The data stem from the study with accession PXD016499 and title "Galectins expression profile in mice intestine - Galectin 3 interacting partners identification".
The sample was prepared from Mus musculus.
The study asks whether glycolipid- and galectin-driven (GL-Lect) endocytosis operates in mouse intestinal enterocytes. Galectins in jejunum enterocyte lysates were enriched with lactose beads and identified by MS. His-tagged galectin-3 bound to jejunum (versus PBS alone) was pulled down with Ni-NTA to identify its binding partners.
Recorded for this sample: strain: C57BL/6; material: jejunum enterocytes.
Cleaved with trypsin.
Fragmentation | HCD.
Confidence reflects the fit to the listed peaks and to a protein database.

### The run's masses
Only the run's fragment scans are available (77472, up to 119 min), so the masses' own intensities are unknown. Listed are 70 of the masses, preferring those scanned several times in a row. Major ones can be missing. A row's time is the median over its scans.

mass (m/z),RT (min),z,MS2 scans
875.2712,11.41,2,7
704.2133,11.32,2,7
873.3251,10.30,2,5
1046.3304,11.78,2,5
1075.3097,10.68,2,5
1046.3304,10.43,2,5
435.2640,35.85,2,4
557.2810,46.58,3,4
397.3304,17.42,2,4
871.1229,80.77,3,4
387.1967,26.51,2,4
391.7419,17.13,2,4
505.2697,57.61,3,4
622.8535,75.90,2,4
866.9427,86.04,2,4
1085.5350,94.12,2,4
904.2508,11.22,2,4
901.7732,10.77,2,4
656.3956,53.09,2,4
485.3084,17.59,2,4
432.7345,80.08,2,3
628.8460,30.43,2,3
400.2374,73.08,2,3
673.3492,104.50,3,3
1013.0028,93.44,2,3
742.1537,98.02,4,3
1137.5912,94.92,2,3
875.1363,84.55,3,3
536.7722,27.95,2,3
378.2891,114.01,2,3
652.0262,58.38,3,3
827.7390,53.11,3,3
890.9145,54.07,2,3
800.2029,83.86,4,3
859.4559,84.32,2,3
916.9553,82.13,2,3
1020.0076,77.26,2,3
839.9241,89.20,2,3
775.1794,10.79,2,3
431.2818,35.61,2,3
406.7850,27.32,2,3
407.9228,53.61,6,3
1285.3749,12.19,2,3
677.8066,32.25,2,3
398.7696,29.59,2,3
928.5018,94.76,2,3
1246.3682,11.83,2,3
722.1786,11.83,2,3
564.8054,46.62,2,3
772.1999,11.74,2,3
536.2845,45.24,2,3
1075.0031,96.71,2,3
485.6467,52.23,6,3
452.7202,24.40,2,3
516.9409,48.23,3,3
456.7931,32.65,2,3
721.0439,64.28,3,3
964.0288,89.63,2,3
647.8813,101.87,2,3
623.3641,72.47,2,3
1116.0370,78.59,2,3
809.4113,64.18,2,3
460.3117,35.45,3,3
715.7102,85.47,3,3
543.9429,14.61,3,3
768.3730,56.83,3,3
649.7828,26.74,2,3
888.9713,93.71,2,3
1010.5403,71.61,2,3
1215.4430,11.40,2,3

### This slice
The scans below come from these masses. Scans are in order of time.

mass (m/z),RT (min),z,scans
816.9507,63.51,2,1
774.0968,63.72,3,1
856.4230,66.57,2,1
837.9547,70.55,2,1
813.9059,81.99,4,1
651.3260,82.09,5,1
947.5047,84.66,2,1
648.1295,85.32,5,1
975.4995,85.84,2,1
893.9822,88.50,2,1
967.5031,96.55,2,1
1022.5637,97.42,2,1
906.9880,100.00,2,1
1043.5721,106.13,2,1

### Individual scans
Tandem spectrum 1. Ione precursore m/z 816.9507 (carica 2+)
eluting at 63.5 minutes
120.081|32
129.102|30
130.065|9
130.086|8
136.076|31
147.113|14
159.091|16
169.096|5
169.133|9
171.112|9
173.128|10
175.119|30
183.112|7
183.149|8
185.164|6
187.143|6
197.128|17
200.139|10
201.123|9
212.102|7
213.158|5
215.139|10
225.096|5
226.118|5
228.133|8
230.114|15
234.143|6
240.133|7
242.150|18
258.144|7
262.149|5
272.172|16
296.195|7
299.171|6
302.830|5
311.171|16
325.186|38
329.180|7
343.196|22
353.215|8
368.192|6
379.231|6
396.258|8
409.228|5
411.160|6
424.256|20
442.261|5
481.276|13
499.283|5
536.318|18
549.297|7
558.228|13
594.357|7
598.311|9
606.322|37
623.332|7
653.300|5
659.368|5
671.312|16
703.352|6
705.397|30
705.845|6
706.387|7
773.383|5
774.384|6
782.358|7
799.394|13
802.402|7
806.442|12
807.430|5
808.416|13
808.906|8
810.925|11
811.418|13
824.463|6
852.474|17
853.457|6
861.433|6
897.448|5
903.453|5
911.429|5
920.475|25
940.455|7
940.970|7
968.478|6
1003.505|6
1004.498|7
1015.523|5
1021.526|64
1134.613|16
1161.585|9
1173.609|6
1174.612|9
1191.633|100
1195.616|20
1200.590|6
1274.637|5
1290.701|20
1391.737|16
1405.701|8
Assignments: {"175.12": "y1", "262.15": "y2", "549.30": "y5", "606.32": "y6", "705.40": "y7", "806.44": "y8", "920.48": "y9", "1021.53": "y10", "1134.61": "y11", "1191.63": "y12", "1290.70": "y13", "1391.74": "y14", "242.15": "b3", "343.20": "b4", "442.26": "b5", "499.28": "b6", "903.45": "y9-NH3", "1003.51": "y10-H2O", "1004.50": "y10-NH3", "1173.61": "y12-H2O", "1174.61": "y12-NH3", "325.19": "b4-H2O", "424.26": "b5-H2O", "481.28": "b6-H2O", "594.36": "b7-H2O", "171.11": "internal-GI", "173.13": "internal-TV-CO", "183.11": "internal-TV-H2O", "187.14": "internal-LT-CO", "197.13": "internal-LT-H2O", "201.12": "internal-TV", "215.14": "internal-LT", "240.13": "internal-TVG-H2O", "258.14": "internal-TVG", "311.17": "internal-ITN-H2O", "329.18": "internal-ITN"}
ID: GALTVGITNTVGSSISR (99%)

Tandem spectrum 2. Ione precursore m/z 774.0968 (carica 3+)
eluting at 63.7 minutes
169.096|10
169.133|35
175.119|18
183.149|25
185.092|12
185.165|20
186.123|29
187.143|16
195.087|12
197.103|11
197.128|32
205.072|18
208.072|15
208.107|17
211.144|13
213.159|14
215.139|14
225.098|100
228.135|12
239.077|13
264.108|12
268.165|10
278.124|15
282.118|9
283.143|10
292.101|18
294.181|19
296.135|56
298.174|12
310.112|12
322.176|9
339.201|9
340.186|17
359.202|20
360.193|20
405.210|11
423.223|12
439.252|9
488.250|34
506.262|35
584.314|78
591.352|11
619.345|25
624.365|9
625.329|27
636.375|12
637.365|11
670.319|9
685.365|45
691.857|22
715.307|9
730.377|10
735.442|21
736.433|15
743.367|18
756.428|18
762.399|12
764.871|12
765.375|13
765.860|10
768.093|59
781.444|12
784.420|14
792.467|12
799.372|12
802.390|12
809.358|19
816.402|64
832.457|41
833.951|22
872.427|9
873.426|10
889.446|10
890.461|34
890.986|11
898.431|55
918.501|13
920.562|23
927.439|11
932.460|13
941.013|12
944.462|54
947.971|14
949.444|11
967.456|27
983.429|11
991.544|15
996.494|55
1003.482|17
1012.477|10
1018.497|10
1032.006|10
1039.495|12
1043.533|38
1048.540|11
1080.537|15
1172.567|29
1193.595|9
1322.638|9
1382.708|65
Assignments: {"175.12": "y1", "359.20": "y3", "584.31": "y5", "685.37": "y6", "816.40": "y7", "944.46": "y8", "1043.53": "y9", "1172.57": "y10", "1382.71": "y12", "691.86": "y12^2", "784.42": "y14^2", "833.95": "y15^2", "941.01": "y17^2", "991.54": "y18^2", "339.20": "b3", "799.37": "y7-NH3", "927.44": "y8-NH3", "208.11": "b2-H2O", "322.18": "b3-NH3", "423.22": "b4-NH3", "636.38": "b6-H2O", "637.37": "b6-NH3", "735.44": "b7-H2O", "736.43": "b7-NH3", "792.47": "b8-H2O", "920.56": "b9-H2O", "768.09": "prec-H2O^3", "340.19": "internal-PIE", "439.25": "internal-PIEV"}
ID: QPITTIVGKPIEVQMTPQPSR (99%)

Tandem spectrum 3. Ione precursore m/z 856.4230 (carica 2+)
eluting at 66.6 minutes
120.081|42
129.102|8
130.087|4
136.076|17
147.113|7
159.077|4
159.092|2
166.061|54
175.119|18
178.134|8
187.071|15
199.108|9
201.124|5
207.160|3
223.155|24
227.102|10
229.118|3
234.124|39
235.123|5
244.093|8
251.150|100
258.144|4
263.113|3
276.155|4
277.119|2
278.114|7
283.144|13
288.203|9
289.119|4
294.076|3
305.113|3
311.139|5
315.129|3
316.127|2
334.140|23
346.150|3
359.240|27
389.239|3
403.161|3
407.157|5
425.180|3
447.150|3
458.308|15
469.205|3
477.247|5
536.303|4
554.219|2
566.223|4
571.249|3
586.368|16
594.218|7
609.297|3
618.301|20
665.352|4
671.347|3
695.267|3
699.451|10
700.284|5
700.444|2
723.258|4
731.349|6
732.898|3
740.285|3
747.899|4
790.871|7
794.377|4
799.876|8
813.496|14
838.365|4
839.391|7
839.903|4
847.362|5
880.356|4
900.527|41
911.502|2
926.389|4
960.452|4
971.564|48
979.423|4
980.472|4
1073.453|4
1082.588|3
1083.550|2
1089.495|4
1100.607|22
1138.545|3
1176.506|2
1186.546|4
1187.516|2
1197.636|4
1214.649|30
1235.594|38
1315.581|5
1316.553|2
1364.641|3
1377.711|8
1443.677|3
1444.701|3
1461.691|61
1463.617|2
Assignments: {"147.11": "y1", "276.16": "y2", "389.24": "y3", "536.30": "y4", "665.35": "y5", "980.47": "y7", "1138.55": "y9", "1235.59": "y10", "618.30": "y10^2", "1364.64": "y11", "1461.69": "y12", "731.35": "y12^2", "799.88": "y13^2", "251.15": "b2", "477.25": "b4", "129.10": "y1-H2O", "130.09": "y1-NH3", "258.14": "y2-H2O", "609.30": "y10-H2O^2", "1443.68": "y12-H2O", "790.87": "y13-H2O^2", "223.16": "a2", "571.25": "internal-PGTWE", "120.08": "imm F", "159.09": "imm W"}
ID: IHPEPGTWEEFLEK (99%)
Probably mixed in: GEFYNEASNLQVAIR/2 at m/z 855.93, with y1 175.12, b2 187.07, y2 288.20, b3 334.14, y3 359.24, y4 458.31, y5 586.37, y6 699.45, b6 740.29, y7 813.50, y8 900.53, y9 971.56, y10 1100.61, y11 1214.65, y12 1377.71

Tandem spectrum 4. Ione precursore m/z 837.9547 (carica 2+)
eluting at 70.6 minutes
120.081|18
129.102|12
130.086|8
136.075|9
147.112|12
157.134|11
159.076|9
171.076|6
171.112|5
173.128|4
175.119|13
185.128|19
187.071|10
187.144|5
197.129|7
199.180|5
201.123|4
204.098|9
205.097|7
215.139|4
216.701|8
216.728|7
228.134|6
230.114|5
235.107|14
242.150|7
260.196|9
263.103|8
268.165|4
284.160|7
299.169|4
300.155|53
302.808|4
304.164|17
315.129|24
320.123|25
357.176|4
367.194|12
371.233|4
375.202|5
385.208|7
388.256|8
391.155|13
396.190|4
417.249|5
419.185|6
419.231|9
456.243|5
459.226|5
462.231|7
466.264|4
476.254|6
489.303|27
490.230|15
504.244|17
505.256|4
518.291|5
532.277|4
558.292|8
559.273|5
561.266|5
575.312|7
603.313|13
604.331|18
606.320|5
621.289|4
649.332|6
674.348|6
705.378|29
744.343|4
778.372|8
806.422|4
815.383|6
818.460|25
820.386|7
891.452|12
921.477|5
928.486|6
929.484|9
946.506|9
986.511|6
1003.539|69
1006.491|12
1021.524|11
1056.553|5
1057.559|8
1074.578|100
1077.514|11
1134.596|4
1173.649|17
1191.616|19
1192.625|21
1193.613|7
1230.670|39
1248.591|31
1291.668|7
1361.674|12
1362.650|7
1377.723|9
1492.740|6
Assignments: {"175.12": "y1", "606.32": "y6", "705.38": "y7", "806.42": "y8", "1021.52": "y10", "1134.60": "y11", "1191.62": "y12", "171.08": "b2", "284.16": "b3", "385.21": "b4", "532.28": "y5-NH3", "367.19": "b4-H2O", "466.26": "b5-H2O", "1192.63": "y12 iso1"}
ID: (+42.01)-GALTVGITNTVGSSISR (40%)

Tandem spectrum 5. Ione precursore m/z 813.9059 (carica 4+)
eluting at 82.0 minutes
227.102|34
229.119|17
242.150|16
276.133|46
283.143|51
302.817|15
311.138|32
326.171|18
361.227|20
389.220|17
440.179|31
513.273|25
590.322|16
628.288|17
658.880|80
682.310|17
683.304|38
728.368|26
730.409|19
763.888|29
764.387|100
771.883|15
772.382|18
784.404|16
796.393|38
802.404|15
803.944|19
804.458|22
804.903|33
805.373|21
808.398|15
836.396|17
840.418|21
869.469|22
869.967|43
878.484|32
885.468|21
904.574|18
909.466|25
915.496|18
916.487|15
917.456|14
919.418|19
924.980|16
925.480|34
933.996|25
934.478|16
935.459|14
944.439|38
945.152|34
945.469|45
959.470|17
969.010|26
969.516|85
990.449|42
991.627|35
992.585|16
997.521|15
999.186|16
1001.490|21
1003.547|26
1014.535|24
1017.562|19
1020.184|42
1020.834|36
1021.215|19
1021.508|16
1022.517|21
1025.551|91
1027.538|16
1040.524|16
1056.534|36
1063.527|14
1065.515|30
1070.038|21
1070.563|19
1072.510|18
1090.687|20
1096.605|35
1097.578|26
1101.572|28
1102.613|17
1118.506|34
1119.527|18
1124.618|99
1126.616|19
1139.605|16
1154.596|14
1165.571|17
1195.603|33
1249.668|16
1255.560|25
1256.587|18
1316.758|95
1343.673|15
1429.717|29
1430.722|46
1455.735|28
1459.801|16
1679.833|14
Assignments: {"919.42": "y7", "990.45": "y8", "1118.51": "y9", "1255.56": "y10", "628.29": "y10^2", "1679.83": "y14", "840.42": "y14^2", "1072.51": "y18^2", "1020.18": "y26^3", "1040.52": "y18-CH4SO^2", "1063.53": "y18-H2O^2", "934.00": "b17-H2O^2"}
ID: GHPEPLDLHLGM(+15.99)FLPTLLHQATEEQQER (90%)
Probably mixed in: NATGPRPALFVPEVSFELLVKR/3 at m/z 814.13, with b9 878.48, b10 1025.55, b11 1124.62, y11 1316.76

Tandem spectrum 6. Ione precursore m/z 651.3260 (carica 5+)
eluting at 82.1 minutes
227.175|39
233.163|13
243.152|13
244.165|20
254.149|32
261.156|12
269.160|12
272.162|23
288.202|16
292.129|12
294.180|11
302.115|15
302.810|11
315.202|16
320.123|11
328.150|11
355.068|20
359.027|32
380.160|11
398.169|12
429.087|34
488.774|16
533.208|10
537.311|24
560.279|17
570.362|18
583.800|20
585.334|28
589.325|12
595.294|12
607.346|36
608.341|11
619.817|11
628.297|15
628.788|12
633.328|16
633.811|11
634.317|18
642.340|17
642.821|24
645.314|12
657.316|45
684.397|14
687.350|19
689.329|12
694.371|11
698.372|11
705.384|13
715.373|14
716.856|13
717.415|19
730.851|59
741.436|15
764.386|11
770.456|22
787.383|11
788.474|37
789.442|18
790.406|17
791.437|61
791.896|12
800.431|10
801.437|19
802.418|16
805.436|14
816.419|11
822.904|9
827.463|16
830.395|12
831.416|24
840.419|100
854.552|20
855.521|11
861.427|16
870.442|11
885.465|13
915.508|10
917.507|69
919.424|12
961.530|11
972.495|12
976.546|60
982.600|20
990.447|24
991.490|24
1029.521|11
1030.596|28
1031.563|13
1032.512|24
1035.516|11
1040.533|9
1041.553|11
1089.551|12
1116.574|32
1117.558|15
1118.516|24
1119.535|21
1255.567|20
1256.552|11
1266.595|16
Same neutral mass as scan 5, at another charge and at about the same time. The peaks in common include that scan's y7, y8, y9, y10, y10^2 and y14^2.
Assignments: {"560.28": "y4", "689.33": "y5", "919.42": "y7", "990.45": "y8", "1118.52": "y9", "1255.57": "y10", "628.30": "y10^2", "791.90": "y13^2", "840.42": "y14^2", "583.80": "b11^2", "657.32": "b12^2", "730.85": "b13^2", "787.38": "b14^2", "831.42": "y14-H2O^2", "1035.52": "y17-NH3^2"}
ID: GHPEPLDLHLGM(+15.99)FLPTLLHQATEEQQER (90%)
Probably mixed in: GTLIEAFPVLGGK/2 at m/z 651.38, with y3 261.16, b3 272.16, y6 570.36, y9 917.51, y10 1030.60

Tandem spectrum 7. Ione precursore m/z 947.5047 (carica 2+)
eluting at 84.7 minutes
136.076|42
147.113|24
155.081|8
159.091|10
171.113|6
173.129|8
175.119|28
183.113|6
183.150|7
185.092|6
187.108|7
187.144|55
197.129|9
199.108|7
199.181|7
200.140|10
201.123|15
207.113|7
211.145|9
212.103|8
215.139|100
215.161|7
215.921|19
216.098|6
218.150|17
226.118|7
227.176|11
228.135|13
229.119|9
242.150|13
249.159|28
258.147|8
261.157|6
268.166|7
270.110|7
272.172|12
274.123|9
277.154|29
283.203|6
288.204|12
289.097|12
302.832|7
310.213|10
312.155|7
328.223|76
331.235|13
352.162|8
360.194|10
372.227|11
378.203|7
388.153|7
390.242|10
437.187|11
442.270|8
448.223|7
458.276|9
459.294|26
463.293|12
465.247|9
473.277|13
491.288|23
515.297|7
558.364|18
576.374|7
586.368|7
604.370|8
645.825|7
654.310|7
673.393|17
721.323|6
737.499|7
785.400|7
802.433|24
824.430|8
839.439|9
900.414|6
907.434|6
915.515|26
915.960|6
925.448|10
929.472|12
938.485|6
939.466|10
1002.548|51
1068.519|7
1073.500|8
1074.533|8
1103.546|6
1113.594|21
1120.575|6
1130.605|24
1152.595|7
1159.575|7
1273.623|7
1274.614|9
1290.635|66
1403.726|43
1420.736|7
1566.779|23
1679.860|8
Assignments: {"147.11": "y1", "218.15": "y2", "331.24": "y3", "459.29": "y4", "558.36": "y5", "673.39": "y6", "802.43": "y7", "915.52": "y8", "1002.55": "y9", "1130.61": "y10", "1290.64": "y11", "645.83": "y11^2", "1403.73": "y12", "1566.78": "y13", "1679.86": "y14", "215.14": "b2", "328.22": "b3", "491.29": "b4", "604.37": "b5", "200.14": "y2-H2O", "201.12": "y2-NH3", "442.27": "y4-NH3", "785.40": "y7-NH3", "1113.59": "y10-NH3", "1273.62": "y11-NH3", "197.13": "b2-H2O", "310.21": "b3-H2O", "473.28": "b4-H2O", "586.37": "b5-H2O", "187.14": "a2", "463.29": "a4", "576.37": "a5", "199.18": "internal-LL-CO", "216.10": "internal-QS", "227.18": "internal-LL", "228.14": "internal-VQ", "242.15": "internal-QL", "249.16": "internal-LY-CO", "274.12": "internal-LC(+57.02)", "277.15": "internal-LY", "289.10": "internal-C(+57.02)Q", "390.24": "internal-LLY", "437.19": "internal-YLC(+57.02)", "136.08": "imm Y"}
ID: TLLYLC(+57.02)QSLEDVQLAK (99%)

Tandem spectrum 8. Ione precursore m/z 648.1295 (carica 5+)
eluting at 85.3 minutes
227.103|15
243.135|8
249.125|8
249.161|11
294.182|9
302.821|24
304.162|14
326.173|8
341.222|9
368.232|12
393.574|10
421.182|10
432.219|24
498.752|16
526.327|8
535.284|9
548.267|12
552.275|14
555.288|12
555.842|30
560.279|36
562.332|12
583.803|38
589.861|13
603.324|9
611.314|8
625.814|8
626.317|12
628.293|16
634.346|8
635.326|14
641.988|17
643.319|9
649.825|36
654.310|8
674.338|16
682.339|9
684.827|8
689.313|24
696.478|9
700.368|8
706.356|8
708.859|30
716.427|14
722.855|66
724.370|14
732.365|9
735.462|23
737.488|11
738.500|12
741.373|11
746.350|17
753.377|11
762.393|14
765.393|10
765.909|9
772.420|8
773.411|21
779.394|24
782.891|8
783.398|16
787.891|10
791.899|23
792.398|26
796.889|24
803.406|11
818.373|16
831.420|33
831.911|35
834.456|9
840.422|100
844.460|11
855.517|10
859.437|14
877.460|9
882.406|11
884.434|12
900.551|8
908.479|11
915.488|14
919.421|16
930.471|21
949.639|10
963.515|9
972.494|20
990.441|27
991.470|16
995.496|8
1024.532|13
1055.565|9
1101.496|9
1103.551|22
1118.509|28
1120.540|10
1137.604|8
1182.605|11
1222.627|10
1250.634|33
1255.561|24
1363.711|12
Relative to scan 6, the neutral mass is about 15.98 Da lighter. Shared peaks include that scan's y5, y7, y8, y9, y10, y10^2, y13^2 and y14^2. Moved by the same mass, divided by the ion's charge: that scan's b13^2 to 722.86, b14^2 to 779.39.
Assignments: {"304.16": "y2", "432.22": "y3", "560.28": "y4", "689.31": "y5", "818.37": "y6", "919.42": "y7", "990.44": "y8", "1118.51": "y9", "1255.56": "y10", "628.29": "y10^2", "684.83": "y11^2", "741.37": "y12^2", "791.90": "y13^2", "840.42": "y14^2", "421.18": "b4", "746.35": "b7", "859.44": "b8", "498.75": "b9^2", "555.29": "b10^2", "583.80": "b11^2", "722.86": "b13^2", "779.39": "b14^2", "552.28": "b15^3", "773.41": "b21^3", "1101.50": "y9-NH3", "732.37": "y12-H2O^2", "782.89": "y13-H2O^2", "831.42": "y14-H2O^2", "831.91": "y14-NH3^2", "227.10": "internal-PE", "326.17": "internal-PLD", "562.33": "internal-PTLLH", "792.40": "y13^2 iso1"}
ID: GHPEPLDLHLGMFLPTLLHQATEEQQER (99%)

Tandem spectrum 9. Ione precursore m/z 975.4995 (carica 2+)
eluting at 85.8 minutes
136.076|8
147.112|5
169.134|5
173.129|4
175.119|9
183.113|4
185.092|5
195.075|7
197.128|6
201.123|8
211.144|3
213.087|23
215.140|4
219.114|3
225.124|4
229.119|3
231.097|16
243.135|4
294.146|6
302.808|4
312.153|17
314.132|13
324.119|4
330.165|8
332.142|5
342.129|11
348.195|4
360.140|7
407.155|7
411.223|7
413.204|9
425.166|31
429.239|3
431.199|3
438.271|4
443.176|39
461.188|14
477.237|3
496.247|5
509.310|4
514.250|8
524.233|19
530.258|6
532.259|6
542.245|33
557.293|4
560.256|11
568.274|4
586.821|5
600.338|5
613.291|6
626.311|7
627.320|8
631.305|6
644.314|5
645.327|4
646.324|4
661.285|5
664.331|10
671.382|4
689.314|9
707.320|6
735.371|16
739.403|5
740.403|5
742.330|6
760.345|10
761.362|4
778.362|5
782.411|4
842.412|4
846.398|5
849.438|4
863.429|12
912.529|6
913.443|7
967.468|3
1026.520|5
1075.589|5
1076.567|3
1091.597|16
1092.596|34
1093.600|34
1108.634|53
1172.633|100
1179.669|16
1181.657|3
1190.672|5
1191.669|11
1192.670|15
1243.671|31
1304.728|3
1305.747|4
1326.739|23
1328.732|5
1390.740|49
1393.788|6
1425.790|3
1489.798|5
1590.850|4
Assignments: {"147.11": "y1", "664.33": "y6", "735.37": "y7", "863.43": "y8", "1075.59": "y10", "1172.63": "y11", "586.82": "y11^2", "1243.67": "y12", "1390.74": "y13", "1489.80": "y14", "1590.85": "y15", "231.10": "b2", "360.14": "b3", "461.19": "b4", "560.26": "b5", "707.32": "b6", "778.36": "b7", "600.34": "y6-CH4SO", "646.32": "y6-H2O", "846.40": "y8-NH3", "1108.63": "y11-CH4SO", "1179.67": "y12-CH4SO", "1326.74": "y13-CH4SO", "213.09": "b2-H2O", "342.13": "b3-H2O", "443.18": "b4-H2O", "542.25": "b5-H2O", "689.31": "b6-H2O", "760.35": "b7-H2O", "332.14": "a3", "532.26": "a5", "169.13": "internal-PV-CO", "173.13": "internal-TV-CO", "183.11": "internal-TV-H2O", "197.13": "internal-PV", "201.12": "internal-TV", "219.11": "internal-FA", "312.15": "internal-ETV-H2O", "330.17": "internal-ETV", "438.27": "internal-PVIQ", "477.24": "internal-ETVF", "509.31": "internal-PVIQA"}
ID: ETETVFAPVIQAGM(+15.99)EALK (99%)

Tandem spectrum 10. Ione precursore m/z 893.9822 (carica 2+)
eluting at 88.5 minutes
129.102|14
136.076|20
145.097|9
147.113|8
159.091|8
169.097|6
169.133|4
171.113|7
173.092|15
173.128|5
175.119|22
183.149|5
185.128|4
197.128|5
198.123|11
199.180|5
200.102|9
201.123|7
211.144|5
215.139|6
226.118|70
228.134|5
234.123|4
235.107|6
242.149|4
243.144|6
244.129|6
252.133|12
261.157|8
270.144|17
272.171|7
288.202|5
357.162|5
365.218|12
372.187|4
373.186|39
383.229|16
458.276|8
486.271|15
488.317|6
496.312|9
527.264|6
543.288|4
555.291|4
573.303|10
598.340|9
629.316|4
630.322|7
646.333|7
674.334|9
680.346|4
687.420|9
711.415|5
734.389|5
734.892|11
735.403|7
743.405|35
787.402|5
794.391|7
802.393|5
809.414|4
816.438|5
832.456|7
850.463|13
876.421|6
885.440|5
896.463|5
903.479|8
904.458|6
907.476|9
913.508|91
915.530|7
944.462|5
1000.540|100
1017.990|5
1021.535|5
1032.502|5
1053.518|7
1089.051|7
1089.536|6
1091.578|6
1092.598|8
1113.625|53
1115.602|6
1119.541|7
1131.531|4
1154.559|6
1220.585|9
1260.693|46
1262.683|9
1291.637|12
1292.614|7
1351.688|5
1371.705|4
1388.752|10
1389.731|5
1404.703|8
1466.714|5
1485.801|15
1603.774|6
Assignments: {"175.12": "y1", "288.20": "y2", "488.32": "y4", "687.42": "y6", "913.51": "y8", "1000.54": "y9", "1113.63": "y10", "1260.69": "y11", "1388.75": "y12", "1485.80": "y13", "743.41": "y13^2", "171.11": "b2", "527.26": "b5", "674.33": "b6", "734.89": "y13-NH3^2", "1154.56": "b11-NH3", "646.33": "a6", "373.19": "internal-PQF", "486.27": "internal-PQFL", "573.30": "internal-PQFLS"}
ID: LGMPQFLSPEAQSLLR (99%)
Probably mixed in: TAAQMAAFVGQHDC(+57.02)VAIINNFFPR/3 at m/z 893.43, with b2 173.09, b3 244.13, y2 272.17, b4 372.19, y5 680.35, y6 794.39, y7 907.48

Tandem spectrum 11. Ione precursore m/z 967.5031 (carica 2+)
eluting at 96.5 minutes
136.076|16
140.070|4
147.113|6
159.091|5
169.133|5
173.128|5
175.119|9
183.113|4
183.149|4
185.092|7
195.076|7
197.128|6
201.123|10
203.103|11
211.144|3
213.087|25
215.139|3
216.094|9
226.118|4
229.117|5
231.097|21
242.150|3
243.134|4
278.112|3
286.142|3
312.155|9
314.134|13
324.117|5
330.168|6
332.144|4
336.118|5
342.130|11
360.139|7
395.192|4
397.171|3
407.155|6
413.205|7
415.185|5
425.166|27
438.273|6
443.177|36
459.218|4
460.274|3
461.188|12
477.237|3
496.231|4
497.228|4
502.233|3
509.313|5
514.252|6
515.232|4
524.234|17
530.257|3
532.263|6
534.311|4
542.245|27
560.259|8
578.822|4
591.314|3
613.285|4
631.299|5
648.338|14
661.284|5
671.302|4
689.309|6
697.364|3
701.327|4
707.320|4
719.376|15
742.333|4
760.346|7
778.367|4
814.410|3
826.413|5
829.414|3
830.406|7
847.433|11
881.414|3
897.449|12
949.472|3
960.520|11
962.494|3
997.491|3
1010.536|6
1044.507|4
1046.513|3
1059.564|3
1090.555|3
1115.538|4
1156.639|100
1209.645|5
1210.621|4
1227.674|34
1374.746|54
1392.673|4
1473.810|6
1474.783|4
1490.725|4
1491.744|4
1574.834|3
Relative to scan 9, this peptide measures about 15.99 Da lighter. Shared peaks include that scan's b2, b3, b4, b5, b6, b7 and y1. Shifted by that mass, divided by the ion's charge: that scan's y6 to 648.34, y7 to 719.38, y8 to 847.43, y11 to 1156.64, y11^2 to 578.82.
Assignments: {"147.11": "y1", "460.27": "y4", "591.31": "y5", "648.34": "y6", "719.38": "y7", "847.43": "y8", "960.52": "y9", "1156.64": "y11", "578.82": "y11^2", "1227.67": "y12", "1374.75": "y13", "1473.81": "y14", "231.10": "b2", "360.14": "b3", "461.19": "b4", "560.26": "b5", "707.32": "b6", "778.37": "b7", "829.41": "y8-H2O", "830.41": "y8-NH3", "213.09": "b2-H2O", "342.13": "b3-H2O", "443.18": "b4-H2O", "542.25": "b5-H2O", "689.31": "b6-H2O", "760.35": "b7-H2O", "203.10": "a2", "332.14": "a3", "532.26": "a5", "169.13": "internal-PV-CO", "173.13": "internal-TV-CO", "183.11": "internal-TV-H2O", "197.13": "internal-PV", "201.12": "internal-TV", "242.15": "internal-IQ", "312.16": "internal-ETV-H2O", "330.17": "internal-ETV", "438.27": "internal-PVIQ", "477.24": "internal-ETVF"}
ID: ETETVFAPVIQAGMEALK (99%)

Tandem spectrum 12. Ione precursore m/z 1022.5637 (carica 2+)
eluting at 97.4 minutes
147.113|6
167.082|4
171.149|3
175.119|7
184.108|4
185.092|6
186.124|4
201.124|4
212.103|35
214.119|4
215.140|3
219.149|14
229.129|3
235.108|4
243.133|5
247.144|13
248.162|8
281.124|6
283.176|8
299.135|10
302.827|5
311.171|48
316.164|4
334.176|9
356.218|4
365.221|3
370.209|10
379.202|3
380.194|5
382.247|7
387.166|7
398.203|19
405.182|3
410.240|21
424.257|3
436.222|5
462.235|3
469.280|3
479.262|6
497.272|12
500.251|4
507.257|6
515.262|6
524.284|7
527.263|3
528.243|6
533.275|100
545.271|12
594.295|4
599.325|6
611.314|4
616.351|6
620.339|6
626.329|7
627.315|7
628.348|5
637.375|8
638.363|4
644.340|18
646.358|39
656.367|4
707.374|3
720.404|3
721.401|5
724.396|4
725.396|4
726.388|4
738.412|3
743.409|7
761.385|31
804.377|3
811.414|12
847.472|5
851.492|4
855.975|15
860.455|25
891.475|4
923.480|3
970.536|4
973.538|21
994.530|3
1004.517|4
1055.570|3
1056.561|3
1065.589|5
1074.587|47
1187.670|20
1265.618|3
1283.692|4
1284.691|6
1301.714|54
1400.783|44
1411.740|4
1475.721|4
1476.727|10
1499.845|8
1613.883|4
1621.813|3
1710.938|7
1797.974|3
Assignments: {"147.11": "y1", "248.16": "y2", "379.20": "y3", "436.22": "y4", "533.28": "y5", "646.36": "y6", "761.39": "y7", "860.46": "y8", "973.54": "y9", "1074.59": "y10", "1187.67": "y11", "1301.71": "y12", "1400.78": "y13", "1499.85": "y14", "1613.88": "y15", "1710.94": "y16", "855.98": "y16^2", "1797.97": "y17", "247.14": "b2", "334.18": "b3", "545.27": "b5", "644.34": "b6", "743.41": "b7", "970.54": "b9", "515.26": "y5-H2O", "628.35": "y6-H2O", "1283.69": "y12-H2O", "1284.69": "y12-NH3", "316.16": "b3-H2O", "527.26": "b5-H2O", "528.24": "b5-NH3", "626.33": "b6-H2O", "627.32": "b6-NH3", "725.40": "b7-H2O", "726.39": "b7-NH3", "219.15": "a2", "167.08": "internal-SP-H2O", "184.11": "internal-PN-CO", "185.09": "internal-SP", "186.12": "internal-NV-CO", "212.10": "internal-PN", "214.12": "internal-NV", "215.14": "internal-LT", "235.11": "internal-FS", "281.12": "internal-SPN-H2O", "299.14": "internal-SPN", "311.17": "internal-PNV", "398.20": "internal-SPNV", "410.24": "internal-PNVV", "524.28": "internal-PNVVN"}
ID: VFSPNVVNLTLVDLPGMTK (99%)

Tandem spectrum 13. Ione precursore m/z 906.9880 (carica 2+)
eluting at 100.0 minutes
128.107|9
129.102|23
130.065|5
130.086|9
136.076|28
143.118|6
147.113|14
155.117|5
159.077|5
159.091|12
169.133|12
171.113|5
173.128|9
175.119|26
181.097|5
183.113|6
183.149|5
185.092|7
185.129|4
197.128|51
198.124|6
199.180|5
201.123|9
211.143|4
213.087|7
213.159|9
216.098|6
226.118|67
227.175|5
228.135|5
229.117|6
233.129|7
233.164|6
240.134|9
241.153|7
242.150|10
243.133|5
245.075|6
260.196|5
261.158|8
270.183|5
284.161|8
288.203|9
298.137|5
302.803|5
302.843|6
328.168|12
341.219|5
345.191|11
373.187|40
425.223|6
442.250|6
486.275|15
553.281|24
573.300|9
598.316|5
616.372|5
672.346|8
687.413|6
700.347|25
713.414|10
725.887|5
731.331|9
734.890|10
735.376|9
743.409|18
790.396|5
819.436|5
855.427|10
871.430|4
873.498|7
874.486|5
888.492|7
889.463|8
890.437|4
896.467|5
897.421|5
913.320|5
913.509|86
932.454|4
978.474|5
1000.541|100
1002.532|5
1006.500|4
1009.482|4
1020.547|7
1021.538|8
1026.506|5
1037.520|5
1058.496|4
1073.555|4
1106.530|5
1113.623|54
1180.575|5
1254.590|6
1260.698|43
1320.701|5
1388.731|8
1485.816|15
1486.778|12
Compared with scan 10, this peptide measures about 26.01 Da heavier. Recurring here: that scan's y6, y8, y9, y10, y11, y12, y13 and y13^2. Shifted by that mass: scan 10's b2 to 197.13, b5 to 553.28, b6 to 700.35.
Assignments: {"175.12": "y1", "288.20": "y2", "616.37": "y5", "687.41": "y6", "913.51": "y8", "1000.54": "y9", "1113.62": "y10", "1260.70": "y11", "1388.73": "y12", "1485.82": "y13", "743.41": "y13^2", "197.13": "b2", "328.17": "b3", "425.22": "b4", "553.28": "b5", "700.35": "b6", "896.47": "y8-NH3", "734.89": "y13-NH3^2", "1180.58": "b11-NH3", "169.13": "a2", "173.13": "internal-LS-CO", "183.11": "internal-LS-H2O", "185.09": "internal-SP", "198.12": "internal-PQ-CO", "199.18": "internal-LL-CO", "201.12": "internal-LS", "216.10": "internal-QS", "226.12": "internal-PQ", "227.18": "internal-LL", "233.16": "internal-FL-CO", "261.16": "internal-FL", "298.14": "internal-PEA", "373.19": "internal-PQF", "573.30": "internal-PQFLS"}
ID: (+26.02)-LGMPQFLSPEAQSLLR (90%)

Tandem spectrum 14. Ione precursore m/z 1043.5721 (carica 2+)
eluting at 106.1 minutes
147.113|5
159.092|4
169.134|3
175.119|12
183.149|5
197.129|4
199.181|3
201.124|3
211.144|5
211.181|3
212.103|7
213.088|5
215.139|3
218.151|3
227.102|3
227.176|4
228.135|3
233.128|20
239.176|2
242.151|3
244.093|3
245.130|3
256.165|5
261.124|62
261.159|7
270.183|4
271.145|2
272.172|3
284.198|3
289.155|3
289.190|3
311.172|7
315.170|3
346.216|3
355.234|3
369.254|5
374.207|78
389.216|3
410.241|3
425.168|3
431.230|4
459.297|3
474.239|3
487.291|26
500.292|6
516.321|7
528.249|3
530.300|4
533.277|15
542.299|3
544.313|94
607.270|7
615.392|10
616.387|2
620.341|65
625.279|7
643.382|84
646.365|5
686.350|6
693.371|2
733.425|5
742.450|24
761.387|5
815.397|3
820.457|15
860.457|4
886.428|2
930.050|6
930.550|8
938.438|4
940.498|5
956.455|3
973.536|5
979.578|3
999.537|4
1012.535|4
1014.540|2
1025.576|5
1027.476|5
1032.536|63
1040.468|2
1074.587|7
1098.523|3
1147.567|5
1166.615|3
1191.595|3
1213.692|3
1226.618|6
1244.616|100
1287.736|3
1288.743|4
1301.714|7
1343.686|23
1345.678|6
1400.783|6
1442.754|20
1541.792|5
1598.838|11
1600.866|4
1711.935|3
Assignments: {"147.11": "y1", "533.28": "y5", "646.37": "y6", "761.39": "y7", "860.46": "y8", "973.54": "y9", "1074.59": "y10", "1301.71": "y12", "1400.78": "y13", "289.16": "b2", "686.35": "b6", "271.15": "b2-H2O", "261.16": "a2"}
ID: (+42.01)-VFSPNVVNLTLVDLPGMTK (40%)

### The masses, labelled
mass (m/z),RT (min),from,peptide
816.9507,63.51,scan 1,GALTVGITNTVGSSISR
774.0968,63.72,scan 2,QPITTIVGKPIEVQMTPQPSR
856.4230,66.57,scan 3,IHPEPGTWEEFLEK
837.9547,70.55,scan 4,(+42.01)-GALTVGITNTVGSSISR (only a guess)
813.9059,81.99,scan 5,GHPEPLDLHLGM(+15.99)FLPTLLHQATEEQQER
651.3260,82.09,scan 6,GHPEPLDLHLGM(+15.99)FLPTLLHQATEEQQER
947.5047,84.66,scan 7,TLLYLC(+57.02)QSLEDVQLAK
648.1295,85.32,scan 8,GHPEPLDLHLGMFLPTLLHQATEEQQER
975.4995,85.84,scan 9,ETETVFAPVIQAGM(+15.99)EALK
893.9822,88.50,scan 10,LGMPQFLSPEAQSLLR
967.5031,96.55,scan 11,ETETVFAPVIQAGMEALK
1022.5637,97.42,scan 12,VFSPNVVNLTLVDLPGMTK
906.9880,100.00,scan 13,(+26.02)-LGMPQFLSPEAQSLLR
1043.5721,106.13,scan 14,(+42.01)-VFSPNVVNLTLVDLPGMTK (only a guess)